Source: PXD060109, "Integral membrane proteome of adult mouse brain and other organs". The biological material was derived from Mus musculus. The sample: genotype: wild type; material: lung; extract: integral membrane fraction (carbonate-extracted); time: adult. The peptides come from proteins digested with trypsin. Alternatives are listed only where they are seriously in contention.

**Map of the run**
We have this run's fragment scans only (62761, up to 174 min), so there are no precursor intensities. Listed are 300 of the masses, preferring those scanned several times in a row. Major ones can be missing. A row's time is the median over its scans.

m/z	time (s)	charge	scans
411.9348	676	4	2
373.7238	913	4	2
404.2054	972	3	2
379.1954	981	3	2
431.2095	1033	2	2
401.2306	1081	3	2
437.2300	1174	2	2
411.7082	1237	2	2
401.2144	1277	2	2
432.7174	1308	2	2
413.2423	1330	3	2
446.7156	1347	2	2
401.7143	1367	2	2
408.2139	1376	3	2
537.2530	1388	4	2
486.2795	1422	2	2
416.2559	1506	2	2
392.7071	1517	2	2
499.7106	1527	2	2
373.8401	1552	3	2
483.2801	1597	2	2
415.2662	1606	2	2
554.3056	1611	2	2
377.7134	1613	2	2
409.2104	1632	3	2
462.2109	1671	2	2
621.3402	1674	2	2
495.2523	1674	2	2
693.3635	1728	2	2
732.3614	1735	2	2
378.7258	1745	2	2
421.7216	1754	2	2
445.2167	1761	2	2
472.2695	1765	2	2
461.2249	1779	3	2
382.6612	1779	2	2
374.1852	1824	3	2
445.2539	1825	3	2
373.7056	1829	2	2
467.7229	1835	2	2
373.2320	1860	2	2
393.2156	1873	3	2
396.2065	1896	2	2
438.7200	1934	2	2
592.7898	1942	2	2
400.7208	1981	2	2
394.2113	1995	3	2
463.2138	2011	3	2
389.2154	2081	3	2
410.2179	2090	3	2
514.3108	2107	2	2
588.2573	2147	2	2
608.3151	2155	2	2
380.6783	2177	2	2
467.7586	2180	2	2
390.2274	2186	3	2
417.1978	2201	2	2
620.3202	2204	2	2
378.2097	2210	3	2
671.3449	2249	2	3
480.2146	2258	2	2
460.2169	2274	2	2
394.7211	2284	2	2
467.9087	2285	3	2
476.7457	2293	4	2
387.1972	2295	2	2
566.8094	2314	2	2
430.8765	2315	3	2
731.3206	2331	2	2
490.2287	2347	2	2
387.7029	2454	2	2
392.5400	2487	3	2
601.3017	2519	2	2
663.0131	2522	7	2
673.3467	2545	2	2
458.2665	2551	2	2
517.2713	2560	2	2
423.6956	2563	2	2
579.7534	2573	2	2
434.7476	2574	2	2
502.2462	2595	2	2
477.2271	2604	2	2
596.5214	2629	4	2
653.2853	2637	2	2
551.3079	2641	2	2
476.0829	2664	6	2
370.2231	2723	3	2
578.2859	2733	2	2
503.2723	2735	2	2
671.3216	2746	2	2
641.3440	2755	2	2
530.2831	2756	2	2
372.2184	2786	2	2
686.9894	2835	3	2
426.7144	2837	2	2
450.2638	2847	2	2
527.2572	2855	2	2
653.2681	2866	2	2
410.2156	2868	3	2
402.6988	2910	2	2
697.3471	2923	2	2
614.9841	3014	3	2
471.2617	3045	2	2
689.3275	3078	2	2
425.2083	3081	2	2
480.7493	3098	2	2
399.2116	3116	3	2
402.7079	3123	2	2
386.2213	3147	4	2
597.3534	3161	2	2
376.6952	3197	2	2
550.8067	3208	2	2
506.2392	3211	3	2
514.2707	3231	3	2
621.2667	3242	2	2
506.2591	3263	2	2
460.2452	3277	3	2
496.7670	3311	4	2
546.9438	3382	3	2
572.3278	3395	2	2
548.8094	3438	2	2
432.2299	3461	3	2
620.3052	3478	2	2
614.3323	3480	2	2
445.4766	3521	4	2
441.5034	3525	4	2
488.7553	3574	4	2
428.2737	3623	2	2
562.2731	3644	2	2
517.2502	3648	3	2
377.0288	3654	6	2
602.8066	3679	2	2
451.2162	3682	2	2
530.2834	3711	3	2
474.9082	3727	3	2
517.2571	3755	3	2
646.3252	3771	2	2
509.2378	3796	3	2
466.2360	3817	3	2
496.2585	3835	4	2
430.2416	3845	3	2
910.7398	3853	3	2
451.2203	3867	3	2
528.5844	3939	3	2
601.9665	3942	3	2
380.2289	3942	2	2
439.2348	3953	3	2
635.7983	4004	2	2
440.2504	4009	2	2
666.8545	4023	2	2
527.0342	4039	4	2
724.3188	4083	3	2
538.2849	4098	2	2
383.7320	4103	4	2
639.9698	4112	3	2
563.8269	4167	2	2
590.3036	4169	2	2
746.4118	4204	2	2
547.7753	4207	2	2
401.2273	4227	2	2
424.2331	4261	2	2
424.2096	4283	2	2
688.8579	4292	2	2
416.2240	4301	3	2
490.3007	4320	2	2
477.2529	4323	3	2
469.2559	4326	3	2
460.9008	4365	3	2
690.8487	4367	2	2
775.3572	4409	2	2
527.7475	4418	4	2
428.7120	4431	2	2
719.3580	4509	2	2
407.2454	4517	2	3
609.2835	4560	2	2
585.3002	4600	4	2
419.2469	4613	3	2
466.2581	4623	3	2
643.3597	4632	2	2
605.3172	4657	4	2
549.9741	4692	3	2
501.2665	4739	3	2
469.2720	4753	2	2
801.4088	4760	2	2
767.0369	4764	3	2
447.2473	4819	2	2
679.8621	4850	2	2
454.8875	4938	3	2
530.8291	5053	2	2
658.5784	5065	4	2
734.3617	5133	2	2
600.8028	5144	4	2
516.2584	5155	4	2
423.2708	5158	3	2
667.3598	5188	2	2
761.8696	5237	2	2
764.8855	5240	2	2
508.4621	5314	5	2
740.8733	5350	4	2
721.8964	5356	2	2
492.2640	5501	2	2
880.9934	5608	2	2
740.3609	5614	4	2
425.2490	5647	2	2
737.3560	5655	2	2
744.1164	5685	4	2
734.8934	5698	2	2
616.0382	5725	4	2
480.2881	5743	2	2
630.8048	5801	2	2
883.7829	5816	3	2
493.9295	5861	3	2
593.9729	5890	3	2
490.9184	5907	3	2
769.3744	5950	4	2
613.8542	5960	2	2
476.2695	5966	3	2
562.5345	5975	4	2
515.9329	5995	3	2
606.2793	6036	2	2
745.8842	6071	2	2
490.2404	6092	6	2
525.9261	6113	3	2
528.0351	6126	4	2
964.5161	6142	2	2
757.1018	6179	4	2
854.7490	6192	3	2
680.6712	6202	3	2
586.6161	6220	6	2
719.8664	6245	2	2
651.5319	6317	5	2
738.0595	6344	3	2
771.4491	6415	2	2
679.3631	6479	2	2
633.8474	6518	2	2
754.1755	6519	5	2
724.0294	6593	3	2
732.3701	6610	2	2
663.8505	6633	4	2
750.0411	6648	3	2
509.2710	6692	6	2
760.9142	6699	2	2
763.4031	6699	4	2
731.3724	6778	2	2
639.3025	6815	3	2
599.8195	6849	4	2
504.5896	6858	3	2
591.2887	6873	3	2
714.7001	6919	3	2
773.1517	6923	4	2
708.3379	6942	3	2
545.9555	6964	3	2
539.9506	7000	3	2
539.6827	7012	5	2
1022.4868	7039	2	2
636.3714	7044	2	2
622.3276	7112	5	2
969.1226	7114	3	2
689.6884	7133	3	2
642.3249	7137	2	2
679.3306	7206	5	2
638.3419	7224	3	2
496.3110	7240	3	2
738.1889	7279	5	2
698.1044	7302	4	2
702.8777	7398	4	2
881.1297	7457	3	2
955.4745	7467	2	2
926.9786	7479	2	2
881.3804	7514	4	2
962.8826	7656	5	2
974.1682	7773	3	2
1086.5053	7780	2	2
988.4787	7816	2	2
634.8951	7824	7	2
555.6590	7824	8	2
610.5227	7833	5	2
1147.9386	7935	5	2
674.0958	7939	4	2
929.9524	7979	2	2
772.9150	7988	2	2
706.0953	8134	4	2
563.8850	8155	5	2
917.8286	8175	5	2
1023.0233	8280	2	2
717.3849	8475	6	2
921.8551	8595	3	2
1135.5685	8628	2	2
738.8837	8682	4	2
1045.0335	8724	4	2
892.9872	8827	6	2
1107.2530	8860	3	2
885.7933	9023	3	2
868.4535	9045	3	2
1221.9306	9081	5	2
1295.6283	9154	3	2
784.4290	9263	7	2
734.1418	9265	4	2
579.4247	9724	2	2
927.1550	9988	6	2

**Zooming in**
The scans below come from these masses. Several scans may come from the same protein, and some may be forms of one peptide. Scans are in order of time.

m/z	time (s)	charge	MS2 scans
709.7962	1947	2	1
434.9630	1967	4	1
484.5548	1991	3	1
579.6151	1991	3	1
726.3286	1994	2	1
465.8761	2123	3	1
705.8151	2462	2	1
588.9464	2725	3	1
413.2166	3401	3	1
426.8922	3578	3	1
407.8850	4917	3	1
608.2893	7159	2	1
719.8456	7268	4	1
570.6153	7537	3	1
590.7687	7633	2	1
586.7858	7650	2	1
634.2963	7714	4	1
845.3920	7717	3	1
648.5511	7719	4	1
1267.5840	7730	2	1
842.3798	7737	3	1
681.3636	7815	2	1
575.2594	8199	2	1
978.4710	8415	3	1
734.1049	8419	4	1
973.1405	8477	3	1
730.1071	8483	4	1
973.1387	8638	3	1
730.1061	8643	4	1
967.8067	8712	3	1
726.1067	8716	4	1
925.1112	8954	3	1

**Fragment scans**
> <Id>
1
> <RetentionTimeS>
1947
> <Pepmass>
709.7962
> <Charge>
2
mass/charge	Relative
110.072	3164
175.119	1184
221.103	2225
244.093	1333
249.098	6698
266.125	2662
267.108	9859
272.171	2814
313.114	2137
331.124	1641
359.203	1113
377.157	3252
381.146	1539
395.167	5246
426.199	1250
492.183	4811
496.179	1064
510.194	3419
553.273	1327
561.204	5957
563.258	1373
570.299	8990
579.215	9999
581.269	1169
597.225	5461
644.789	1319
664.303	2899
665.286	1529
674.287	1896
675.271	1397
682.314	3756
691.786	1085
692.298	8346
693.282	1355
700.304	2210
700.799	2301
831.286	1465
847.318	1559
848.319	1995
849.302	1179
Fragment assignments: y1 at 175.119 | y2 at 272.171 | y3 at 359.203 | y5 at 570.299 | b2 at 267.108 | b3 at 395.167 | b4 at 510.194 | b5 at 597.225 | b7 at 849.302 | y5-NH3 at 553.273 | b2-H2O at 249.098 | b3-H2O at 377.157 | b4-H2O at 492.183 | b5-H2O at 579.215 | b6-H2O at 692.298 | b6-NH3 at 693.282 | b7-H2O at 831.286 | internal QD at 244.093 | internal HQ at 266.125 | internal QDS-H2O at 313.114 | internal QDS at 331.124 | immonium H at 110.072
Candidate: EHQDSLDPNSPR, carrying an aluminium ion in place of three protons (+23.958 Da) at an undetermined site 90%

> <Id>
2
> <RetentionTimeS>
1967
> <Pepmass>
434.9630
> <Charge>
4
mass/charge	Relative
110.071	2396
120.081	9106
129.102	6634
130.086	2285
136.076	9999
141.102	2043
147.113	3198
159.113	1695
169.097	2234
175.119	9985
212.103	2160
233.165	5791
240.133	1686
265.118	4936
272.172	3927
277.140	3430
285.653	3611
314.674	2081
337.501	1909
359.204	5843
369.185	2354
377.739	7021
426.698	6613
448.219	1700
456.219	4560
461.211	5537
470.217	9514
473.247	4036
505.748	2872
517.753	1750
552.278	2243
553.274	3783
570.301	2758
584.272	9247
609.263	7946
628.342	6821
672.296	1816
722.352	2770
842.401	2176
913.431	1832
Relative to scan 1, the neutral mass is about 318.25 Da heavier. The peaks in common include scan 1's y1, y2, y3 and y5.
Fragment assignments: y1 at 175.119 | y2 at 272.172 | y3 at 359.204 | y4 at 473.247 | y5 at 570.301 | y5²⁺ at 285.653 | b6²⁺ at 369.185 | b7²⁺ at 426.698 | b8²⁺ at 470.217 | b10²⁺ at 584.272 | y4-NH3 at 456.219 | y5-NH3 at 553.274 | y5-NH3²⁺ at 277.140 | b2-H2O at 169.097 | b8-H2O²⁺ at 461.211 | b9-H2O²⁺ at 517.753 | a2 at 159.113 | internal PN at 212.103 | immonium H at 110.071
Candidate: SVREHQDSLDPNSPR 99%

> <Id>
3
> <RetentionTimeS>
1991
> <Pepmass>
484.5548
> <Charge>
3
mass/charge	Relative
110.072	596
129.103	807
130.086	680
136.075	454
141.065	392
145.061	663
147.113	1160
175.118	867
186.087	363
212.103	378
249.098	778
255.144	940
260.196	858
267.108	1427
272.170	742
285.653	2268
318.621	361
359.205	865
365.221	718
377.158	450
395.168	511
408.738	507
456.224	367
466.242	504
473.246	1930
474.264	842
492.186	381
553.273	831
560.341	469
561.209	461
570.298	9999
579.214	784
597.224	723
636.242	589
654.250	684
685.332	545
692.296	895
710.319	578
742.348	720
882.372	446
Fragment assignments: nothing assigned
Candidate: unknown

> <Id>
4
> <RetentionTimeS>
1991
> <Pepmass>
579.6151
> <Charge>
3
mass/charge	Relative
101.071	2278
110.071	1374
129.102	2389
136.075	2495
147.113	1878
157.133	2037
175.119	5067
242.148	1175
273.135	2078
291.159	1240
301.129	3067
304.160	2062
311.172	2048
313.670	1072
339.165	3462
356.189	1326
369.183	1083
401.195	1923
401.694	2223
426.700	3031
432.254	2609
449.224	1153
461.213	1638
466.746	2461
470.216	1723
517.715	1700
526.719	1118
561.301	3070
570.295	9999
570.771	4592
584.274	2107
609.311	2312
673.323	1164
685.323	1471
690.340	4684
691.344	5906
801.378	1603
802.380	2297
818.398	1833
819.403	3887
The same neutral mass as scan 2, in a different charge state and at about the same time. Shared peaks include that scan's b6²⁺, b7²⁺, b8²⁺, b10²⁺, y1 and y5.
Fragment assignments: y1 at 175.119 | y5 at 570.295 | y6 at 685.323 | b5 at 609.311 | b6²⁺ at 369.183 | b7²⁺ at 426.700 | b8²⁺ at 470.216 | b10²⁺ at 584.274 | b8-H2O²⁺ at 461.213 | immonium Q at 101.071 | immonium H at 110.071
Candidate: SVREHQDSLDPNSPR 99%

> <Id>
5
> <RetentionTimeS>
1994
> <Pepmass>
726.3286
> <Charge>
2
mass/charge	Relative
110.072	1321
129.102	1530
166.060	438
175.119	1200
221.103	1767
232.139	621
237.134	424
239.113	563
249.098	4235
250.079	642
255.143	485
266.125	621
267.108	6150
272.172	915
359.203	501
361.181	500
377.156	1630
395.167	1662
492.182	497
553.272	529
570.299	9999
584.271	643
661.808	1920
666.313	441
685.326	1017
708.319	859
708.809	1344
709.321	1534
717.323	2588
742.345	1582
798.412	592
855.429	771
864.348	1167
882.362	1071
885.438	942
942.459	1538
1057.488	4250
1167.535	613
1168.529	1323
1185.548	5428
Relative to scan 1, the neutral mass is about 33.06 Da heavier. Shared peaks include scan 1's b2, b3, y1, y2, y3 and y5. Shifted by that mass: scan 1's b7 to 882.362.
Fragment assignments: y1 at 175.119 | y2 at 272.172 | y3 at 359.203 | y5 at 570.299 | y6 at 742.345 | y7 at 855.429 | y8 at 942.459 | y9 at 1057.488 | y10 at 1185.548 | y11²⁺ at 661.808 | b2 at 267.108 | b3 at 395.167 | b7 at 882.362 | y2-NH3 at 255.143 | y5-NH3 at 553.272 | y10-H2O at 1167.535 | y10-NH3 at 1168.529 | y10-H2O²⁺ at 584.271 | b2-H2O at 249.098 | b3-H2O at 377.156 | b4-H2O at 492.182 | b7-H2O at 864.348 | a2 at 239.113 | p-H2O²⁺ at 717.323 | internal HQ at 266.125 | immonium H at 110.072
Candidate: EHQDSLD[+57.0215]PNSPR 70%; something unlisted 30%

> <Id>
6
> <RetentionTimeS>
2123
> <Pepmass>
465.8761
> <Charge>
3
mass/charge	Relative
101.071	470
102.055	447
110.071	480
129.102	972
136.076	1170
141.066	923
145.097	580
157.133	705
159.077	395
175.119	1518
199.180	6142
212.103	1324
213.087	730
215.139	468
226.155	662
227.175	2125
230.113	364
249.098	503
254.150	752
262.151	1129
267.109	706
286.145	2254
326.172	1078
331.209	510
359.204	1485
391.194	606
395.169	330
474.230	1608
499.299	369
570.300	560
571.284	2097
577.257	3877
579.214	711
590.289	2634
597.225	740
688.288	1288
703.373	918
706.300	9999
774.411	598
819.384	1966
Against scan 1, the neutral mass is about 22.97 Da lighter. The peaks in common include scan 1's b2, b3, b5, y1 and y3.
Fragment assignments: y1 at 175.119 | y3 at 359.204 | y4 at 474.230 | y5 at 571.284 | y5²⁺ at 286.145 | b2 at 267.109 | b3 at 395.169 | b5 at 597.225 | y7-H2O²⁺ at 391.194 | b2-H2O at 249.098 | b5-H2O at 579.214 | a1 at 102.055 | internal LDP at 326.172 | immonium Q at 101.071 | immonium H at 110.071
Candidate: EHQDSLDPN[+0.9840]SPR 99%

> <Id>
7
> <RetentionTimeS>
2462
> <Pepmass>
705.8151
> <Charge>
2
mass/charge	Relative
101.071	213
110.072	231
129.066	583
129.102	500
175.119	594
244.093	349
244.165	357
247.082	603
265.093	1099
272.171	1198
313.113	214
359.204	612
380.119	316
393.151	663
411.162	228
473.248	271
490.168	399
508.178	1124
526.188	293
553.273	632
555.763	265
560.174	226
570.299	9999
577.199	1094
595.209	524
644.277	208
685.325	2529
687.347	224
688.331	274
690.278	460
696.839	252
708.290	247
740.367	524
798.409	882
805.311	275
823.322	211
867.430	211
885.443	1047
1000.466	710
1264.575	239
Relative to scan 1, this peptide measures about 7.96 Da lighter. The peaks in common include scan 1's y1, y2, y3 and y5.
Fragment assignments: y1 at 175.119 | y2 at 272.171 | y3 at 359.204 | y4 at 473.248 | y5 at 570.299 | y6 at 685.325 | y7 at 798.409 | y8 at 885.443 | y9 at 1000.466 | b3 at 411.162 | b4 at 526.188 | y5-NH3 at 553.273 | y8-H2O at 867.430 | y10-H2O²⁺ at 555.763 | b2-H2O at 265.093 | b3-H2O at 393.151 | b4-H2O at 508.178 | b5-H2O at 595.209 | b6-H2O at 708.290 | b7-H2O at 823.322 | internal QD at 244.093 | immonium Q at 101.071 | immonium H at 110.072
Candidate: EH[+15.9949]QDSLDPNSPR 75%; something unlisted 25%

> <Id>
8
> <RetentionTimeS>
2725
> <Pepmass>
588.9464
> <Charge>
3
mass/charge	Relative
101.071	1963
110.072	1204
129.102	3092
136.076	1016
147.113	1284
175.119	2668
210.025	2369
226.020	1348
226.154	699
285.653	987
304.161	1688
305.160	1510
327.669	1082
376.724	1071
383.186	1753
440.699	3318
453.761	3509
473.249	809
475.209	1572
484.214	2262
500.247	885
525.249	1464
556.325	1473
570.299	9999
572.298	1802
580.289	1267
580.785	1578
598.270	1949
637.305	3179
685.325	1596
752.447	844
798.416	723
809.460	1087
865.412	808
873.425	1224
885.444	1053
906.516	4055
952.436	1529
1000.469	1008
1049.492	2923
Against scan 4, the neutral mass is about 27.99 Da heavier. Shared peaks include that scan's y1, y5 and y6. Shifted by that mass, divided by the ion's charge: that scan's b5 to 637.305, b6²⁺ to 383.186, b7²⁺ to 440.699, b8²⁺ to 484.214, b10²⁺ to 598.270.
Fragment assignments: y1 at 175.119 | y4 at 473.249 | y5 at 570.299 | y5²⁺ at 285.653 | y6 at 685.325 | y7 at 798.416 | y8 at 885.444 | y9 at 1000.469 | b4 at 500.247 | b5 at 637.305 | b6²⁺ at 383.186 | b7²⁺ at 440.699 | b8²⁺ at 484.214 | b10²⁺ at 598.270 | b8-H2O²⁺ at 475.209 | immonium Q at 101.071 | immonium H at 110.072
Candidate: [+27.9949]-SVREHQDSLDPNSPR 80%; something unlisted 20%

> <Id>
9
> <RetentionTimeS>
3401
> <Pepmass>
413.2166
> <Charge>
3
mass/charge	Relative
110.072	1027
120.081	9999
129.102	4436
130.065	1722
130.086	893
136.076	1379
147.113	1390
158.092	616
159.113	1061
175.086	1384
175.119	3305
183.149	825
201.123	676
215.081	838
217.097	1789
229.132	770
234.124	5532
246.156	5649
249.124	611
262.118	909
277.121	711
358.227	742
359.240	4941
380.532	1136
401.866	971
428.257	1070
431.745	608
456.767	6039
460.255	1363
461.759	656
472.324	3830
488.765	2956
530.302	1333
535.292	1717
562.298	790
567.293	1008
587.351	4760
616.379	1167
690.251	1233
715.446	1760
Fragment assignments: y1 at 175.119 | y2 at 246.156 | y3 at 359.240 | y4 at 472.324 | y5 at 587.351 | y6 at 715.446 | y6²⁺ at 358.227 | y7²⁺ at 431.745 | y8²⁺ at 460.255 | y9²⁺ at 488.765 | y10²⁺ at 562.298 | b2 at 262.118 | y1-NH3 at 158.092 | y2-NH3 at 229.132 | y8-CH4SO²⁺ at 428.257 | y9-CH4SO²⁺ at 456.767 | y10-CH4SO²⁺ at 530.302 | a2 at 234.124 | immonium F at 120.081
Candidate: NFGGM[+15.9949]KDLIAR 99%

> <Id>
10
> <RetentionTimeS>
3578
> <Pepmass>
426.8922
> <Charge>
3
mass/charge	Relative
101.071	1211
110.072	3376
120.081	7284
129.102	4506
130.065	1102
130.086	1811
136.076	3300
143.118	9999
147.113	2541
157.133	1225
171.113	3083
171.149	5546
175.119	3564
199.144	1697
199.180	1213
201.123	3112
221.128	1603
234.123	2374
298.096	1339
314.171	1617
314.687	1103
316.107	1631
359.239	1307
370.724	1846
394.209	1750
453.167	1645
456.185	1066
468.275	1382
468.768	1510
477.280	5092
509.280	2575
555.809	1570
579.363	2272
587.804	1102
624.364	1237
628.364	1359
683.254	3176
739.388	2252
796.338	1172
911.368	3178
Fragment assignments: y1 at 175.119 | y3 at 359.239 | y9²⁺ at 509.280 | a2 at 234.123 | immonium F at 120.081
Candidate: NFGGMK[+57.0215]DLIAR 25%; NFGGMKD[+57.0215]LIAR 10%; something unlisted 65%

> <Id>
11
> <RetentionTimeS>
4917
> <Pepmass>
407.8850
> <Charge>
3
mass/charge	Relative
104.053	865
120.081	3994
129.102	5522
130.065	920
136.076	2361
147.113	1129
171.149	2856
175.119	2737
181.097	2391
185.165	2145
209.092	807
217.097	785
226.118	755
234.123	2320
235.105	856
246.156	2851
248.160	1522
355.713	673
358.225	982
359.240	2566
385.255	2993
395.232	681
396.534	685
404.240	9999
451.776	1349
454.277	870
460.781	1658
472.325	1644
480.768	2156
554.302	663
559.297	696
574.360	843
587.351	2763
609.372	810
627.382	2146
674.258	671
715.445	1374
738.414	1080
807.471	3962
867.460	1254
Relative to scan 9, this peptide measures about 15.99 Da lighter. The peaks in common include scan 9's y1, y2, y3, y4, y5, y6 and y6²⁺. Shifted by that mass, divided by the ion's charge: scan 9's y9²⁺ to 480.768, y10²⁺ to 554.302.
Fragment assignments: y1 at 175.119 | y2 at 246.156 | y3 at 359.240 | y4 at 472.325 | y5 at 587.351 | y6 at 715.445 | y6²⁺ at 358.225 | y9²⁺ at 480.768 | y10²⁺ at 554.302 | a2 at 234.123 | immonium M at 104.053 | immonium F at 120.081
Candidate: NFGGMKDLIAR 99%

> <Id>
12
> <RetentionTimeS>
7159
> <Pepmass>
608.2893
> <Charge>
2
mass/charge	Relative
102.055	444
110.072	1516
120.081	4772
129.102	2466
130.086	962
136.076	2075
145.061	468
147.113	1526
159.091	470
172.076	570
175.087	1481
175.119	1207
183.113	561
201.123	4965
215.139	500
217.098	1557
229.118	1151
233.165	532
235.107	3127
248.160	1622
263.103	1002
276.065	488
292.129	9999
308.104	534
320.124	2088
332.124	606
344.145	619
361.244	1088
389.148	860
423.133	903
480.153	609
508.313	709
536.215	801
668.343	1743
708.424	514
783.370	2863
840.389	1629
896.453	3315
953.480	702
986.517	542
Fragment assignments: y1 at 147.113 | y2 at 248.160 | y3 at 361.244 | y4 at 508.313 | y5 at 668.343 | y6 at 783.370 | y7 at 896.453 | b2 at 320.124 | y1-H2O at 129.102 | y1-NH3 at 130.086 | a1 at 145.061 | a2 at 292.129 | internal ID-CO at 201.123 | internal LT at 215.139 | internal ID at 229.118 | internal DC[+57.0215] at 276.065 | internal C[+57.0215]F at 308.104 | internal IDC[+57.0215] at 389.148 | internal DC[+57.0215]F at 423.133 | internal FIDC[+57.0215] at 536.215 | immonium F at 120.081
Candidate: [+57.0215]-DFIDC[+57.0215]FLTK 40%; D[+57.0215]FIDC[+57.0215]FLTK 30%; something unlisted 30%

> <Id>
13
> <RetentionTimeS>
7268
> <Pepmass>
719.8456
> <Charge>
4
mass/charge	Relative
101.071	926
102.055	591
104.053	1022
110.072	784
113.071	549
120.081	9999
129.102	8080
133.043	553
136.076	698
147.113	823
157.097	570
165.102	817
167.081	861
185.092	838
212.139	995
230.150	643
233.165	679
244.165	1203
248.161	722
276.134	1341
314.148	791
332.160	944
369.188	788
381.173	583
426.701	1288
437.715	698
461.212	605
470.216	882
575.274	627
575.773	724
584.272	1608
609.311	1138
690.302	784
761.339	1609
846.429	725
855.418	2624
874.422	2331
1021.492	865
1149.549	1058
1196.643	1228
Relative to scan 4, this peptide measures about 1139.53 Da heavier. Recurring here: scan 4's b5, b6²⁺, b7²⁺, b8²⁺ and b10²⁺.
Fragment assignments: y1 at 147.113 | y2 at 248.161 | y14²⁺ at 855.418 | b5 at 609.311 | b6²⁺ at 369.188 | b7²⁺ at 426.701 | b8²⁺ at 470.216 | b10²⁺ at 584.272 | y1-H2O at 129.102 | y2-H2O at 230.150 | b8-H2O²⁺ at 461.212 | internal SP-CO at 157.097 | internal SP-H2O at 167.081 | internal SP at 185.092 | immonium Q at 101.071 | immonium E at 102.055 | immonium H at 110.072 | immonium F at 120.081 | immonium C(cam) at 133.043
Candidate: SVREHQDSLDPNSPRDFIDC[+57.0215]FLTK 90%

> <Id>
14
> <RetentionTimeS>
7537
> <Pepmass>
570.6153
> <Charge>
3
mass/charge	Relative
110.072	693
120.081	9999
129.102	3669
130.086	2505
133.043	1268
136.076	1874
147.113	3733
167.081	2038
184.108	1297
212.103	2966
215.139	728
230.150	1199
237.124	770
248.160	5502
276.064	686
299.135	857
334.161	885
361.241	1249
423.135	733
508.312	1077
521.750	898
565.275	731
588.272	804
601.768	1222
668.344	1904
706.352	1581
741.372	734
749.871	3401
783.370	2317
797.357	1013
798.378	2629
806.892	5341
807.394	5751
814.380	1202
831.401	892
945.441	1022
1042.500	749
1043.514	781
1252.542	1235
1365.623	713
Fragment assignments: y1 at 147.113 | y2 at 248.160 | y3 at 361.241 | y4 at 508.312 | y5 at 668.344 | y6 at 783.370 | y8 at 1043.514 | y11²⁺ at 706.352 | y12²⁺ at 749.871 | y13²⁺ at 806.892 | b2 at 212.103 | b3 at 299.135 | b6²⁺ at 334.161 | b7 at 814.380 | b9 at 1042.500 | b9²⁺ at 521.750 | b10²⁺ at 601.768 | y1-H2O at 129.102 | y1-NH3 at 130.086 | y2-H2O at 230.150 | y13-NH3²⁺ at 798.378 | b7-NH3 at 797.357 | a2 at 184.108 | internal LT at 215.139 | internal DC[+57.0215] at 276.064 | internal DC[+57.0215]F at 423.135 | immonium F at 120.081 | immonium C(cam) at 133.043 | y13²⁺ M+1 at 807.394
Candidate: PNSPRDFIDC[+57.0215]FLTK 99%

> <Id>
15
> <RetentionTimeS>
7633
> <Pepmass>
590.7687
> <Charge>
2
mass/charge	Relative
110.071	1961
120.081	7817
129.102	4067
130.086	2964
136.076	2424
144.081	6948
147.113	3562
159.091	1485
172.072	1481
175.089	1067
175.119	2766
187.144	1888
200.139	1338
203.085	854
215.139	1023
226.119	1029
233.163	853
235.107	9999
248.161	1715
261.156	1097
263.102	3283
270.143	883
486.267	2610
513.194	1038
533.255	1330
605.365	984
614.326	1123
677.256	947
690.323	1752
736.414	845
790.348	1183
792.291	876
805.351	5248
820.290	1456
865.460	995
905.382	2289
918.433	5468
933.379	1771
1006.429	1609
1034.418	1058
Compared with scan 14, the neutral mass is about 529.30 Da lighter. Recurring here: that scan's y1 and y2. Shifted by that mass: scan 14's b9 to 513.194 (b4 here).
Fragment assignments: y1 at 147.113 | y2 at 248.161 | y6 at 805.351 | y7 at 918.433 | y8²⁺ at 533.255 | b2 at 263.102 | b4 at 513.194 | b6 at 820.290 | b7 at 933.379 | b8 at 1034.418 | y1-H2O at 129.102 | y1-NH3 at 130.086 | a2 at 235.107 | a7 at 905.382 | a8 at 1006.429 | internal LT-CO at 187.144 | internal LT at 215.139 | immonium F at 120.081
Candidate: DFIDC[+57.0215]FLTK + a sodium ion in place of a proton (+21.982 Da) (site open) 90%

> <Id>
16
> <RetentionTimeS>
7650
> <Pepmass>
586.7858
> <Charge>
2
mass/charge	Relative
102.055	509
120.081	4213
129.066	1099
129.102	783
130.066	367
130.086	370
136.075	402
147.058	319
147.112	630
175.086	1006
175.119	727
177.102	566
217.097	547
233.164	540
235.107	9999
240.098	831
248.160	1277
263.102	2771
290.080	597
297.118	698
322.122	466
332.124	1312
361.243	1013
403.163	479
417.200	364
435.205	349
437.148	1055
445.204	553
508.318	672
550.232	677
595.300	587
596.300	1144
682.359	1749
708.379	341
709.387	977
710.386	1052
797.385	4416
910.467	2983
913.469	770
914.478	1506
Against scan 15, this peptide measures about 7.97 Da lighter. Recurring here: scan 15's b2, y1 and y2. Shifted by that mass: scan 15's y6 to 797.385, y7 to 910.467.
Fragment assignments: y1 at 147.112 | y2 at 248.160 | y3 at 361.243 | y5 at 682.359 | y6 at 797.385 | y7 at 910.467 | b2 at 263.102 | y1-H2O at 129.102 | y1-NH3 at 130.086 | a2 at 235.107 | internal DC[+71.0371] at 290.080 | internal C[+71.0371]F at 322.122 | internal IDC[+71.0371] at 403.163 | internal C[+71.0371]FL at 435.205 | internal DC[+71.0371]F at 437.148 | internal FIDC[+71.0371] at 550.232 | immonium F at 120.081
Candidate: DFIDC[+71.0371]FLTK 75%; something unlisted 25%

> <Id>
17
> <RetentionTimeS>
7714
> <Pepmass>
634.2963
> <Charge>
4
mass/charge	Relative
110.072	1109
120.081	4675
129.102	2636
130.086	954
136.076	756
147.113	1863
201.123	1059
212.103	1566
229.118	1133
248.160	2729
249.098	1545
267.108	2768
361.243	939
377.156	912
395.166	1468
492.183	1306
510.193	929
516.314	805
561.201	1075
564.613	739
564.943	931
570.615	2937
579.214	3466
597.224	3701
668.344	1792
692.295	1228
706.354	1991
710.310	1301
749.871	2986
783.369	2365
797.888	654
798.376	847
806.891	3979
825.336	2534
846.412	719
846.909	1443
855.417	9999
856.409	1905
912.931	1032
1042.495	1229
Against scan 13, this peptide measures about 342.20 Da lighter. The peaks in common include that scan's y1, y2 and y14²⁺. Shifted by that mass: scan 13's b5 to 267.108 (b2 here).
Fragment assignments: y1 at 147.113 | y2 at 248.160 | y3 at 361.243 | y5 at 668.344 | y6 at 783.369 | y11²⁺ at 706.354 | y12²⁺ at 749.871 | y13²⁺ at 806.891 | y14²⁺ at 855.417 | y14³⁺ at 570.615 | y15²⁺ at 912.931 | b2 at 267.108 | b3 at 395.166 | b4 at 510.193 | b5 at 597.224 | b6 at 710.310 | b7 at 825.336 | y1-H2O at 129.102 | y1-NH3 at 130.086 | y13-H2O²⁺ at 797.888 | y13-NH3²⁺ at 798.376 | y14-H2O²⁺ at 846.412 | y14-NH3²⁺ at 846.909 | b2-H2O at 249.098 | b3-H2O at 377.156 | b4-H2O at 492.183 | b5-H2O at 579.214 | b6-H2O at 692.295 | internal SL at 201.123 | internal PN at 212.103 | internal LD at 229.118 | immonium H at 110.072 | immonium F at 120.081
Candidate: EHQDSLDPNSPRDFIDC[+57.0215]FLTK 99%

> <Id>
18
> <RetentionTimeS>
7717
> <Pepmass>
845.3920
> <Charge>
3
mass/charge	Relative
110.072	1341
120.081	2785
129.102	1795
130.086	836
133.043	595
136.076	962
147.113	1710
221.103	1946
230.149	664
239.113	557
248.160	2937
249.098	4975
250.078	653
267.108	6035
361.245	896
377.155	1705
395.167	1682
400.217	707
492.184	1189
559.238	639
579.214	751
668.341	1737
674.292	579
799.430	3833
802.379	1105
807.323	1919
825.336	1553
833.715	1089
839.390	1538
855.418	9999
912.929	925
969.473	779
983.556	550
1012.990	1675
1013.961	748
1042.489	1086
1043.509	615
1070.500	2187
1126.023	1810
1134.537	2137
The same neutral mass as scan 17, at another charge and at about the same time. Recurring here: that scan's b3, b7, y1, y2, y3, y5, y14²⁺ and y15²⁺.
Fragment assignments: y1 at 147.113 | y2 at 248.160 | y3 at 361.245 | y5 at 668.341 | y14²⁺ at 855.418 | y15²⁺ at 912.929 | y16²⁺ at 969.473 | y17²⁺ at 1012.990 | y18²⁺ at 1070.500 | y19²⁺ at 1134.537 | y20³⁺ at 802.379 | b2 at 267.108 | b3 at 395.167 | b7 at 825.336 | y1-H2O at 129.102 | y1-NH3 at 130.086 | y2-H2O at 230.149 | y19-NH3²⁺ at 1126.023 | b2-H2O at 249.098 | b3-H2O at 377.155 | b4-H2O at 492.184 | b5-H2O at 579.214 | b7-H2O at 807.323 | a2 at 239.113 | p-H2O³⁺ at 839.390 | immonium H at 110.072 | immonium F at 120.081 | immonium C(cam) at 133.043
Candidate: EHQDSLDPNSPRDFIDC[+57.0215]FLTK 99%

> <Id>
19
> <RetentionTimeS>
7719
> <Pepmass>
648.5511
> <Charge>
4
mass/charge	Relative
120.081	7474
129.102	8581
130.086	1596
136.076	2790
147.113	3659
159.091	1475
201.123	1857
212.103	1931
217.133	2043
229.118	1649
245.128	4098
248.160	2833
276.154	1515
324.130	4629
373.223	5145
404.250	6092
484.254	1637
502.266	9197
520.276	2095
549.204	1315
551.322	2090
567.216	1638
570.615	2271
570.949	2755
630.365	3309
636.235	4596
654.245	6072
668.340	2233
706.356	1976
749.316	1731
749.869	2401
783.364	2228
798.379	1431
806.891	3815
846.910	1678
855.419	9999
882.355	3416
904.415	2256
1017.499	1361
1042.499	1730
Compared with scan 17, the neutral mass is about 57.02 Da heavier. The peaks in common include scan 17's y2, y5, y6, y11²⁺, y12²⁺, y13²⁺, y14²⁺ and y14³⁺. Moved by the same mass: scan 17's b2 to 324.130, b4 to 567.216, b5 to 654.245, b7 to 882.355.
Fragment assignments: y1 at 147.113 | y2 at 248.160 | y5 at 668.340 | y6 at 783.364 | y11²⁺ at 706.356 | y12²⁺ at 749.869 | y13²⁺ at 806.891 | y14²⁺ at 855.419 | y14³⁺ at 570.615 | b2 at 324.130 | b4 at 567.216 | b5 at 654.245 | b7 at 882.355 | y1-H2O at 129.102 | y1-NH3 at 130.086 | y13-NH3²⁺ at 798.379 | y14-NH3²⁺ at 846.910 | y15-NH3²⁺ at 904.415 | b4-H2O at 549.204 | b5-H2O at 636.235 | b6-H2O at 749.316 | internal SL at 201.123 | internal PN at 212.103 | internal LD at 229.118 | immonium F at 120.081 | y14³⁺ M+1 at 570.949
Candidate: [+57.0215]-EHQDSLDPNSPRDFIDC[+57.0215]FLTK 55%; EH[+57.0215]QDSLDPNSPRDFIDC[+57.0215]FLTK 20%; something unlisted 25%

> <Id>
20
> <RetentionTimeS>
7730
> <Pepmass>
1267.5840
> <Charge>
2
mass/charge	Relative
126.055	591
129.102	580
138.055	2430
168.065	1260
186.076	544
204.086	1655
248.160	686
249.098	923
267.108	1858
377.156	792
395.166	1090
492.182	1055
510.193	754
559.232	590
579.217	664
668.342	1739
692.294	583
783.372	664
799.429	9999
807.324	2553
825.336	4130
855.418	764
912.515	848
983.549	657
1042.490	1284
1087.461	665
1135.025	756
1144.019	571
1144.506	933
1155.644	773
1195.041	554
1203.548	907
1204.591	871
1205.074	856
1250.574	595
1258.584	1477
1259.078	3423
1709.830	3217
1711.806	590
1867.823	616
Same neutral mass as scan 18, in a different charge state and at about the same time. Shared peaks include that scan's b2, b3, b7, y2, y5 and y14²⁺.
Fragment assignments: y2 at 248.160 | y5 at 668.342 | y6 at 783.372 | y14 at 1709.830 | y14²⁺ at 855.418 | b2 at 267.108 | b3 at 395.166 | b4 at 510.193 | b7 at 825.336 | b18²⁺ at 1087.461 | y1-H2O at 129.102 | b2-H2O at 249.098 | b3-H2O at 377.156 | b4-H2O at 492.182 | b5-H2O at 579.217 | b6-H2O at 692.294 | b7-H2O at 807.324 | p-H2O²⁺ at 1258.584 | p-NH3²⁺ at 1259.078
Candidate: EHQDSLDPNSPRDFIDC[+57.0215]FLTK 90%

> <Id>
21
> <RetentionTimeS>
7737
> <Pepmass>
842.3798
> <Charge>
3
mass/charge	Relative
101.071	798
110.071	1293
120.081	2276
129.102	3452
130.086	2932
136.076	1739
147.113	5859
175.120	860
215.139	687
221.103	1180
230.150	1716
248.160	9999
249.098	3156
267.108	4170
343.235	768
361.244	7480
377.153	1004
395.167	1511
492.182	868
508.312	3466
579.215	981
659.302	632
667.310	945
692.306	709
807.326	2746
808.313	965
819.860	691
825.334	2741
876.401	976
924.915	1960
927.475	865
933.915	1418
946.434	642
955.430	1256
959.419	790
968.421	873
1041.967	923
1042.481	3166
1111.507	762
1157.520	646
Relative to scan 20, the neutral mass is about 9.04 Da lighter. The peaks in common include scan 20's b2, b3, b7 and y2. Moved by the same mass: that scan's y5 to 659.302.
Fragment assignments: y1 at 147.113 | y2 at 248.160 | y3 at 361.244 | y4 at 508.312 | y5 at 659.302 | b2 at 267.108 | b3 at 395.167 | b7 at 825.334 | b14²⁺ at 819.860 | b15²⁺ at 876.401 | b16²⁺ at 933.915 | y1-H2O at 129.102 | y1-NH3 at 130.086 | y2-H2O at 230.150 | y3-H2O at 343.235 | b2-H2O at 249.098 | b3-H2O at 377.153 | b4-H2O at 492.182 | b5-H2O at 579.215 | b7-H2O at 807.326 | b7-NH3 at 808.313 | b16-H2O²⁺ at 924.915 | internal LT at 215.139 | internal PNSPRD at 667.310 | immonium Q at 101.071 | immonium H at 110.071 | immonium F at 120.081
Candidate: EHQDSLDPNSPRDFIDC[+47.9847]FLTK 90%

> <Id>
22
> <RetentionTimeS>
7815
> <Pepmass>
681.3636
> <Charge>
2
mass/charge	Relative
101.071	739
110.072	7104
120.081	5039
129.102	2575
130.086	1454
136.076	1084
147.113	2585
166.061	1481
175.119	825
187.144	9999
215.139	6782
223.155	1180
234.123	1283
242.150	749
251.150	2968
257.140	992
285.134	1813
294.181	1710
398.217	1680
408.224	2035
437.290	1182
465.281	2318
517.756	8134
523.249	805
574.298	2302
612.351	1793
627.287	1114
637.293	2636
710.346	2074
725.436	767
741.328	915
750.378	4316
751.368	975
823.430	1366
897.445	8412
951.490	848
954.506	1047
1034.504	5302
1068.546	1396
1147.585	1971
Fragment assignments: y1 at 147.113 | y2 at 294.181 | y3 at 408.224 | y4 at 523.249 | y5 at 637.293 | y6 at 750.378 | y7 at 897.445 | y8 at 1034.504 | y8²⁺ at 517.756 | y9 at 1147.585 | y9²⁺ at 574.298 | b2 at 215.139 | b4 at 465.281 | b5 at 612.351 | b6 at 725.436 | b8 at 954.506 | b9 at 1068.546 | y1-H2O at 129.102 | y1-NH3 at 130.086 | a2 at 187.144 | a4 at 437.290 | internal IH-CO at 223.155 | internal IH at 251.150 | internal HF-CO at 257.140 | internal HF at 285.134 | internal IHF at 398.217 | immonium H at 110.072 | immonium F at 120.081
Candidate: TIIHFINDNFK 99%

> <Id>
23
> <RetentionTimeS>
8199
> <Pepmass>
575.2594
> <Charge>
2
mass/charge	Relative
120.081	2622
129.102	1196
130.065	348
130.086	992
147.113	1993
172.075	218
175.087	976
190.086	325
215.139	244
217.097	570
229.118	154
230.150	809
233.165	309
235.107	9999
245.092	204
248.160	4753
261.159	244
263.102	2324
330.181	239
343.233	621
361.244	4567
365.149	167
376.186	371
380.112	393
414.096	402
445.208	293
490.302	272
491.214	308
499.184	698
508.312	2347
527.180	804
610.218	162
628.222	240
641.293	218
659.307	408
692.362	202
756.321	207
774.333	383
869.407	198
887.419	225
Compared with scan 21, the neutral mass is about 1375.61 Da lighter. Recurring here: that scan's y1, y2, y3, y4 and y5.
Fragment assignments: y1 at 147.113 | y2 at 248.160 | y3 at 361.244 | y4 at 508.312 | y5 at 659.307 | y6 at 774.333 | y7 at 887.419 | b2 at 263.102 | b3 at 376.186 | b4 at 491.214 | y1-H2O at 129.102 | y1-NH3 at 130.086 | y2-H2O at 230.150 | y3-H2O at 343.233 | y4-H2O at 490.302 | y5-H2O at 641.293 | y6-H2O at 756.321 | y7-H2O at 869.407 | b2-H2O at 245.092 | a2 at 235.107 | internal LT at 215.139 | internal ID at 229.118 | internal FI-CO at 233.165 | internal FI at 261.159 | internal IDC[+47.9847] at 380.112 | internal DC[+47.9847]F at 414.096 | internal FIDC[+47.9847] at 527.180 | immonium F at 120.081
Candidate: DFIDC[+47.9847]FLTK 90%

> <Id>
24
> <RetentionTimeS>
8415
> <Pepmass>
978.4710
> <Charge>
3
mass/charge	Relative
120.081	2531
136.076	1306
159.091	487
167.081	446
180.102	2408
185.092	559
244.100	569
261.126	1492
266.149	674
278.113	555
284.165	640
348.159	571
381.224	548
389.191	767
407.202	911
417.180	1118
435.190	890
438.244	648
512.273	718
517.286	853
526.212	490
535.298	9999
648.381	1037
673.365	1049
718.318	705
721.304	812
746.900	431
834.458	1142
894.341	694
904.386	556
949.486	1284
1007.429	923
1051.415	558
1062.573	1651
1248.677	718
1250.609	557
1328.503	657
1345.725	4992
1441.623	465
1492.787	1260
Fragment assignments: y3 at 381.224 | y4 at 438.244 | y5 at 535.298 | y6 at 648.381 | y7 at 834.458 | y8 at 949.486 | y9 at 1062.573 | y11 at 1248.677 | y12 at 1345.725 | y12²⁺ at 673.365 | y13 at 1492.787 | y13²⁺ at 746.900 | b2 at 261.126 | b3 at 348.159 | b4 at 435.190 | b6 at 718.318 | b8 at 904.386 | b9 at 1051.415 | b12 at 1441.623 | b4-H2O at 417.180 | internal SP-H2O at 167.081 | internal SP at 185.092 | internal YN at 278.113 | internal PGPH at 389.191 | internal PSVLD at 512.273 | immonium F at 120.081 | immonium Y at 136.076 | immonium W at 159.091
Candidate: IM[+15.9949]SSPWGEM[+15.9949]YNIFPSVLDWIPGPHK 99%

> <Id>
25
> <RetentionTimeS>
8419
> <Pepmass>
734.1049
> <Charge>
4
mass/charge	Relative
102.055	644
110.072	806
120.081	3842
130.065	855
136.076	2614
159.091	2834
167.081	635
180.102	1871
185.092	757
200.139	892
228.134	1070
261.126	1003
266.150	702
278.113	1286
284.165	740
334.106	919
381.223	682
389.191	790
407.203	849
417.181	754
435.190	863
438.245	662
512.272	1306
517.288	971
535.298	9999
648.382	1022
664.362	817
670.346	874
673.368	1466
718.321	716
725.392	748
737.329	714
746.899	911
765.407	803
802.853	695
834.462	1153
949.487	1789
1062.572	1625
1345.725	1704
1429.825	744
The same neutral mass as scan 24, in a different charge state and at about the same time. The peaks in common include that scan's y5, y6, y7, y8, y9, y12, y12²⁺ and y13²⁺.
Fragment assignments: y3 at 381.223 | y4 at 438.245 | y5 at 535.298 | y6 at 648.382 | y7 at 834.462 | y8 at 949.487 | y9 at 1062.572 | y12 at 1345.725 | y12²⁺ at 673.368 | y13²⁺ at 746.899 | b2 at 261.126 | b4 at 435.190 | b6 at 718.321 | y12-H2O²⁺ at 664.362 | b4-H2O at 417.181 | internal SP-H2O at 167.081 | internal SP at 185.092 | internal NI-CO at 200.139 | internal NI at 228.134 | internal YN at 278.113 | internal GEM[+15.9949] at 334.106 | internal PGPH at 389.191 | internal PSVLD at 512.272 | immonium E at 102.055 | immonium H at 110.072 | immonium F at 120.081 | immonium Y at 136.076 | immonium W at 159.091
Candidate: IM[+15.9949]SSPWGEM[+15.9949]YNIFPSVLDWIPGPHK 99%

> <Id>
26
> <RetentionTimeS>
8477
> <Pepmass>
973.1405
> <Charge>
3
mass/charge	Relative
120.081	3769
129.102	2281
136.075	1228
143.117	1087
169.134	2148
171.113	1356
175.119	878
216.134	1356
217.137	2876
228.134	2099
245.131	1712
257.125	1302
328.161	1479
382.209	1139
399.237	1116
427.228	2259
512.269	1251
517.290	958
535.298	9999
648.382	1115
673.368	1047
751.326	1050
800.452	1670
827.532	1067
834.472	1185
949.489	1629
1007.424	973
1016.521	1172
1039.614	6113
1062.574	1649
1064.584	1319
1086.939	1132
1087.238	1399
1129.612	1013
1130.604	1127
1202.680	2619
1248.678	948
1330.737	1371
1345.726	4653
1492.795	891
Compared with scan 25, this peptide measures about 15.99 Da lighter. Shared peaks include that scan's y5, y6, y8, y9, y12 and y12²⁺. Shifted by that mass: that scan's b2 to 245.131.
Fragment assignments: y5 at 535.298 | y6 at 648.382 | y8 at 949.489 | y9 at 1062.574 | y11 at 1248.678 | y12 at 1345.726 | y12²⁺ at 673.368 | y13 at 1492.795 | b2 at 245.131 | y1-H2O at 129.102 | a2 at 217.137 | internal NI at 228.134 | internal PSVLD at 512.269 | immonium F at 120.081 | immonium Y at 136.075
Candidate: IMSSPWGEM[+15.9949]YNIFPSVLDWIPGPHK 90%
Likely interfering peptide: FMC[+57.0215]AQLPNPVLDSISIIDTPGILSGEK [z=3] - b6 at 751.326 | y8 at 800.452 | y10 at 1016.521 | y11 at 1129.612

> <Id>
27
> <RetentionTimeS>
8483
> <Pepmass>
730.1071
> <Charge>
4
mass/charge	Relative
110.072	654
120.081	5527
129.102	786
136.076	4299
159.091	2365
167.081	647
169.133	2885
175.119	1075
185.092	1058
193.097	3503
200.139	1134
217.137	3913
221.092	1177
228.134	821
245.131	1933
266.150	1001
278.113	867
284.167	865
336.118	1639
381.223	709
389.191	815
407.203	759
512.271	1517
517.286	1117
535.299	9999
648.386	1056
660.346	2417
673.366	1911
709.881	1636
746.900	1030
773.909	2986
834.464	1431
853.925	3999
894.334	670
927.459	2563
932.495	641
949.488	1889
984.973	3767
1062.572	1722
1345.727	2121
Same neutral mass as scan 26, at another charge and at about the same time. Shared peaks include scan 26's b2, y5, y6, y8, y9, y12 and y12²⁺.
Fragment assignments: y3 at 381.223 | y5 at 535.299 | y6 at 648.386 | y7 at 834.464 | y8 at 949.488 | y9 at 1062.572 | y12 at 1345.727 | y12²⁺ at 673.366 | y13²⁺ at 746.900 | b2 at 245.131 | y1-H2O at 129.102 | a2 at 217.137 | internal SP-H2O at 167.081 | internal SP at 185.092 | internal NI-CO at 200.139 | internal NI at 228.134 | internal YN at 278.113 | internal PGPH at 389.191 | internal PSVLD at 512.271 | immonium H at 110.072 | immonium F at 120.081 | immonium Y at 136.076 | immonium W at 159.091
Candidate: IMSSPWGEM[+15.9949]YNIFPSVLDWIPGPHK 90%

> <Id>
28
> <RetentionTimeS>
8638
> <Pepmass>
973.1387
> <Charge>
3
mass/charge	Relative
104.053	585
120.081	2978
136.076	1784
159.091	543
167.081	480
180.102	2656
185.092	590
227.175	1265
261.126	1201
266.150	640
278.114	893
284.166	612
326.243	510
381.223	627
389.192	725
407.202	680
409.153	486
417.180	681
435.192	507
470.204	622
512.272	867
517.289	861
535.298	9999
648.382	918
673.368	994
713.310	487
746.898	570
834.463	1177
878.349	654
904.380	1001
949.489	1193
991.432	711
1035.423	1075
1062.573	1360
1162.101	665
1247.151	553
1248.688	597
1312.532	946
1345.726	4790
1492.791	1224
Same neutral mass as scan 27, at another charge, but 3 min later. A modification may sit on another residue here, which would move the fragments between the two sites. Shared peaks include that scan's y5, y6, y7, y8, y9, y12, y12²⁺ and y13²⁺.
Fragment assignments: y3 at 381.223 | y5 at 535.298 | y6 at 648.382 | y7 at 834.463 | y8 at 949.489 | y9 at 1062.573 | y12 at 1345.726 | y12²⁺ at 673.368 | y13 at 1492.791 | y13²⁺ at 746.898 | b2 at 261.126 | b4 at 435.192 | b8 at 904.380 | b9 at 1035.423 | b11 at 1312.532 | b4-H2O at 417.180 | internal SP-H2O at 167.081 | internal SP at 185.092 | internal YN at 278.114 | internal PGPH at 389.192 | internal MYN at 409.153 | internal PWGE at 470.204 | internal PSVLD at 512.272 | immonium M at 104.053 | immonium F at 120.081 | immonium Y at 136.076 | immonium W at 159.091
Candidate: IM[+15.9949]SSPWGEMYNIFPSVLDWIPGPHK 99%

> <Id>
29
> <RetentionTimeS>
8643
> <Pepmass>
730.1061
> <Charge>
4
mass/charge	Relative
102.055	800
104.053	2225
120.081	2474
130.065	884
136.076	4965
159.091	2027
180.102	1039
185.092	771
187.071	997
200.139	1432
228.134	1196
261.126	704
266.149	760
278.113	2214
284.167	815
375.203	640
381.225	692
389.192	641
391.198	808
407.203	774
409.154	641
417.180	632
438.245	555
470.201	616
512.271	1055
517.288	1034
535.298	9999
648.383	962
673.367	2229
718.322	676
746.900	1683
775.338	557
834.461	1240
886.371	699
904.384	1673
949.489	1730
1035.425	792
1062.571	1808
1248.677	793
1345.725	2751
Same neutral mass as scan 28, at another charge and at about the same time. Recurring here: that scan's y5, y6, y7, y8, y9, y12, y12²⁺ and y13²⁺.
Fragment assignments: y3 at 381.225 | y4 at 438.245 | y5 at 535.298 | y6 at 648.383 | y7 at 834.461 | y8 at 949.489 | y9 at 1062.571 | y11 at 1248.677 | y12 at 1345.725 | y12²⁺ at 673.367 | y13²⁺ at 746.900 | b2 at 261.126 | b6 at 718.322 | b7 at 775.338 | b8 at 904.384 | b9 at 1035.425 | b4-H2O at 417.180 | b8-H2O at 886.371 | internal SP at 185.092 | internal GE at 187.071 | internal NI-CO at 200.139 | internal NI at 228.134 | internal YN at 278.113 | internal NIF at 375.203 | internal PGPH at 389.192 | internal YNI at 391.198 | internal MYN at 409.154 | internal PWGE at 470.201 | internal PSVLD at 512.271 | immonium E at 102.055 | immonium M at 104.053 | immonium F at 120.081 | immonium Y at 136.076 | immonium W at 159.091
Candidate: IM[+15.9949]SSPWGEMYNIFPSVLDWIPGPHK 99%

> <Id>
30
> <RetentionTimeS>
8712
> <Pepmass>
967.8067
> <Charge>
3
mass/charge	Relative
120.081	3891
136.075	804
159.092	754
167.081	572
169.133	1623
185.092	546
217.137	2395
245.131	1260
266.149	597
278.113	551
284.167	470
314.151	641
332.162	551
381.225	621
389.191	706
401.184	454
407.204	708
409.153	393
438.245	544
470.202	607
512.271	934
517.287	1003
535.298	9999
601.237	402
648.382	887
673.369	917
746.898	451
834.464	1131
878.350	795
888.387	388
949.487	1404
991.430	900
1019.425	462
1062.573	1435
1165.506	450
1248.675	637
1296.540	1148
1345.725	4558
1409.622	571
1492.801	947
Against scan 28, the neutral mass is about 16.00 Da lighter. Shared peaks include that scan's y6, y7, y8, y9, y12, y12²⁺, y13 and y13²⁺. Shifted by that mass: scan 28's b2 to 245.131, b8 to 888.387, b9 to 1019.425, b11 to 1296.540.
Fragment assignments: y2 at 284.167 | y3 at 381.225 | y4 at 438.245 | y5 at 535.298 | y6 at 648.382 | y7 at 834.464 | y8 at 949.487 | y9 at 1062.573 | y11 at 1248.675 | y12 at 1345.725 | y12²⁺ at 673.369 | y13 at 1492.801 | y13²⁺ at 746.898 | b2 at 245.131 | b3 at 332.162 | b8 at 888.387 | b9 at 1019.425 | b11 at 1296.540 | b12 at 1409.622 | b3-H2O at 314.151 | b4-H2O at 401.184 | a2 at 217.137 | a9 at 991.430 | internal SP-H2O at 167.081 | internal SP at 185.092 | internal YN at 278.113 | internal PGPH at 389.191 | internal MYN at 409.153 | internal PWGE at 470.202 | internal PSVLD at 512.271 | immonium F at 120.081 | immonium Y at 136.075 | immonium W at 159.092
Candidate: IMSSPWGEMYNIFPSVLDWIPGPHK 99%

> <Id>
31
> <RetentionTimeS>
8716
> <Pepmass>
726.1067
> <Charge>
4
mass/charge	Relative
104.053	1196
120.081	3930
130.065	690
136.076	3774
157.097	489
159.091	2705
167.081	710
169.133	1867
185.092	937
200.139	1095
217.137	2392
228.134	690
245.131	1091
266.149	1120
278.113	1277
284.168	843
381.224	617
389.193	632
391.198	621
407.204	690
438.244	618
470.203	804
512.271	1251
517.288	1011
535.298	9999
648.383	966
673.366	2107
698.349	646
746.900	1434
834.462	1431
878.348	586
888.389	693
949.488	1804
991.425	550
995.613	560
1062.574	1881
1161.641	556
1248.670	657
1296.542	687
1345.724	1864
Same neutral mass as scan 30, at another charge and at about the same time. The peaks in common include that scan's y6, y7, y8, y9, y11, y12, y12²⁺ and y13²⁺.
Fragment assignments: y2 at 284.168 | y3 at 381.224 | y4 at 438.244 | y5 at 535.298 | y6 at 648.383 | y7 at 834.462 | y8 at 949.488 | y9 at 1062.574 | y10 at 1161.641 | y11 at 1248.670 | y12 at 1345.724 | y12²⁺ at 673.366 | y13²⁺ at 746.900 | b2 at 245.131 | b8 at 888.389 | b11 at 1296.542 | a2 at 217.137 | internal SP-CO at 157.097 | internal SP-H2O at 167.081 | internal SP at 185.092 | internal NI-CO at 200.139 | internal NI at 228.134 | internal YN at 278.113 | internal PGPH at 389.193 | internal YNI at 391.198 | internal PWGE at 470.203 | internal PSVLD at 512.271 | internal PSVLDW at 698.349 | immonium M at 104.053 | immonium F at 120.081 | immonium Y at 136.076 | immonium W at 159.091
Candidate: IMSSPWGEMYNIFPSVLDWIPGPHK 99%

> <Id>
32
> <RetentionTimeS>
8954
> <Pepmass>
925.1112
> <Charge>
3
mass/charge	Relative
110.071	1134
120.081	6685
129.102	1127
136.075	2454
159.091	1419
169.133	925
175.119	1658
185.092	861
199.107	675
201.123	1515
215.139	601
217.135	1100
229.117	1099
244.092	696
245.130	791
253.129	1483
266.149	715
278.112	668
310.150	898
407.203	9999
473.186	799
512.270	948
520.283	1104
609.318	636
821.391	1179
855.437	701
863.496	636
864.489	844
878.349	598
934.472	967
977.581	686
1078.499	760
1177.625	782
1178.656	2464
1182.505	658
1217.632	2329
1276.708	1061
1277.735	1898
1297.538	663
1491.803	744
Relative to scan 31, the neutral mass is about 128.09 Da lighter. Recurring here: that scan's b2. Shifted by that mass: that scan's y4 to 310.150 (y3 here), y5 to 407.203 (y4 here), y8 to 821.391 (y7 here), y9 to 934.472 (y8 here), y12 to 1217.632 (y11 here).
Fragment assignments: y2 at 253.129 | y3 at 310.150 | y4 at 407.203 | y5 at 520.283 | y7 at 821.391 | y8 at 934.472 | y11 at 1217.632 | y11²⁺ at 609.318 | b2 at 245.130 | b10 at 1182.505 | a2 at 217.135 | internal SP at 185.092 | internal LD-CO at 201.123 | internal LD at 229.117 | internal YN at 278.112 | internal PSVLD at 512.270 | immonium H at 110.071 | immonium F at 120.081 | immonium Y at 136.075 | immonium W at 159.091
Candidate: IMSSPWGEMYNIFPSVLDWIPGPH 90%

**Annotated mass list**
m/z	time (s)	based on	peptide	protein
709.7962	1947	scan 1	EHQDSLDPNSPR and an aluminium ion in place of three protons (+23.958 Da), position not fixed by the fragments	Cyp2f2
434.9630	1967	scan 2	SVREHQDSLDPNSPR	Cyp2f2
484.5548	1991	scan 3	unlabelled	-
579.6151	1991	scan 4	SVREHQDSLDPNSPR	Cyp2f2
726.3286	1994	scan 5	EHQDSLD[+57.0215]PNSPR (uncertain)	Cyp2f2, if the peptide is right
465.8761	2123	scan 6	EHQDSLDPN[+0.9840]SPR	Cyp2f2
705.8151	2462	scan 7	EH[+15.9949]QDSLDPNSPR (uncertain)	Cyp2f2, if the peptide is right
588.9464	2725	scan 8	[+27.9949]-SVREHQDSLDPNSPR (uncertain)	Cyp2f2, if the peptide is right
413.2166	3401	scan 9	NFGGM[+15.9949]KDLIAR	Cyp2f2
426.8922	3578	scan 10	NFGGMK[+57.0215]DLIAR (only a guess)	Cyp2f2, if the peptide is right
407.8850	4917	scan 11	NFGGMKDLIAR	Cyp2f2
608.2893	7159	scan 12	[+57.0215]-DFIDC[+57.0215]FLTK (only a guess)	Cyp2f2, if the peptide is right
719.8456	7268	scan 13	SVREHQDSLDPNSPRDFIDC[+57.0215]FLTK	Cyp2f2
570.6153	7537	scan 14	PNSPRDFIDC[+57.0215]FLTK	Cyp2f2
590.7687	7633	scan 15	DFIDC[+57.0215]FLTK plus a sodium ion in place of a proton (+21.982 Da), site not determined	Cyp2f2
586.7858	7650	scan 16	DFIDC[+71.0371]FLTK (uncertain)	Cyp2f2, if the peptide is right
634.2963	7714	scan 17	EHQDSLDPNSPRDFIDC[+57.0215]FLTK	Cyp2f2
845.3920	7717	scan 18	EHQDSLDPNSPRDFIDC[+57.0215]FLTK	Cyp2f2
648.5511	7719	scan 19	[+57.0215]-EHQDSLDPNSPRDFIDC[+57.0215]FLTK (uncertain)	Cyp2f2, if the peptide is right
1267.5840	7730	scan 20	EHQDSLDPNSPRDFIDC[+57.0215]FLTK	Cyp2f2
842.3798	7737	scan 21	EHQDSLDPNSPRDFIDC[+47.9847]FLTK	Cyp2f2
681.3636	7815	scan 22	TIIHFINDNFK	Cyp2f2
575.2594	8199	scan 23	DFIDC[+47.9847]FLTK	Cyp2f2
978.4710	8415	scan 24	IM[+15.9949]SSPWGEM[+15.9949]YNIFPSVLDWIPGPHK	Cyp2f2
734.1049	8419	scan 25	IM[+15.9949]SSPWGEM[+15.9949]YNIFPSVLDWIPGPHK	Cyp2f2
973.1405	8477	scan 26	IMSSPWGEM[+15.9949]YNIFPSVLDWIPGPHK	Cyp2f2
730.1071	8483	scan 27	IMSSPWGEM[+15.9949]YNIFPSVLDWIPGPHK	Cyp2f2
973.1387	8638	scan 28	IM[+15.9949]SSPWGEMYNIFPSVLDWIPGPHK	Cyp2f2
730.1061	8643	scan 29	IM[+15.9949]SSPWGEMYNIFPSVLDWIPGPHK	Cyp2f2
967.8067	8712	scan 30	IMSSPWGEMYNIFPSVLDWIPGPHK	Cyp2f2
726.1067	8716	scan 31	IMSSPWGEMYNIFPSVLDWIPGPHK	Cyp2f2
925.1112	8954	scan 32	IMSSPWGEMYNIFPSVLDWIPGPH	Cyp2f2

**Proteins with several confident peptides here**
- Scans 1, 2, 4, 6, 9, 11, 13, 14, 15, 17, 18, 20, 21, 22, 23, 24, 25, 26, 27, 28, 29, 30, 31 and 32: 10 peptides of Cytochrome P450 2F2 (Cyp2f2, P33267). These scans cover residues 197-232 and 237-271 of its 491 residues. Scans 5, 7, 8, 10, 12, 16 and 19 may belong here too.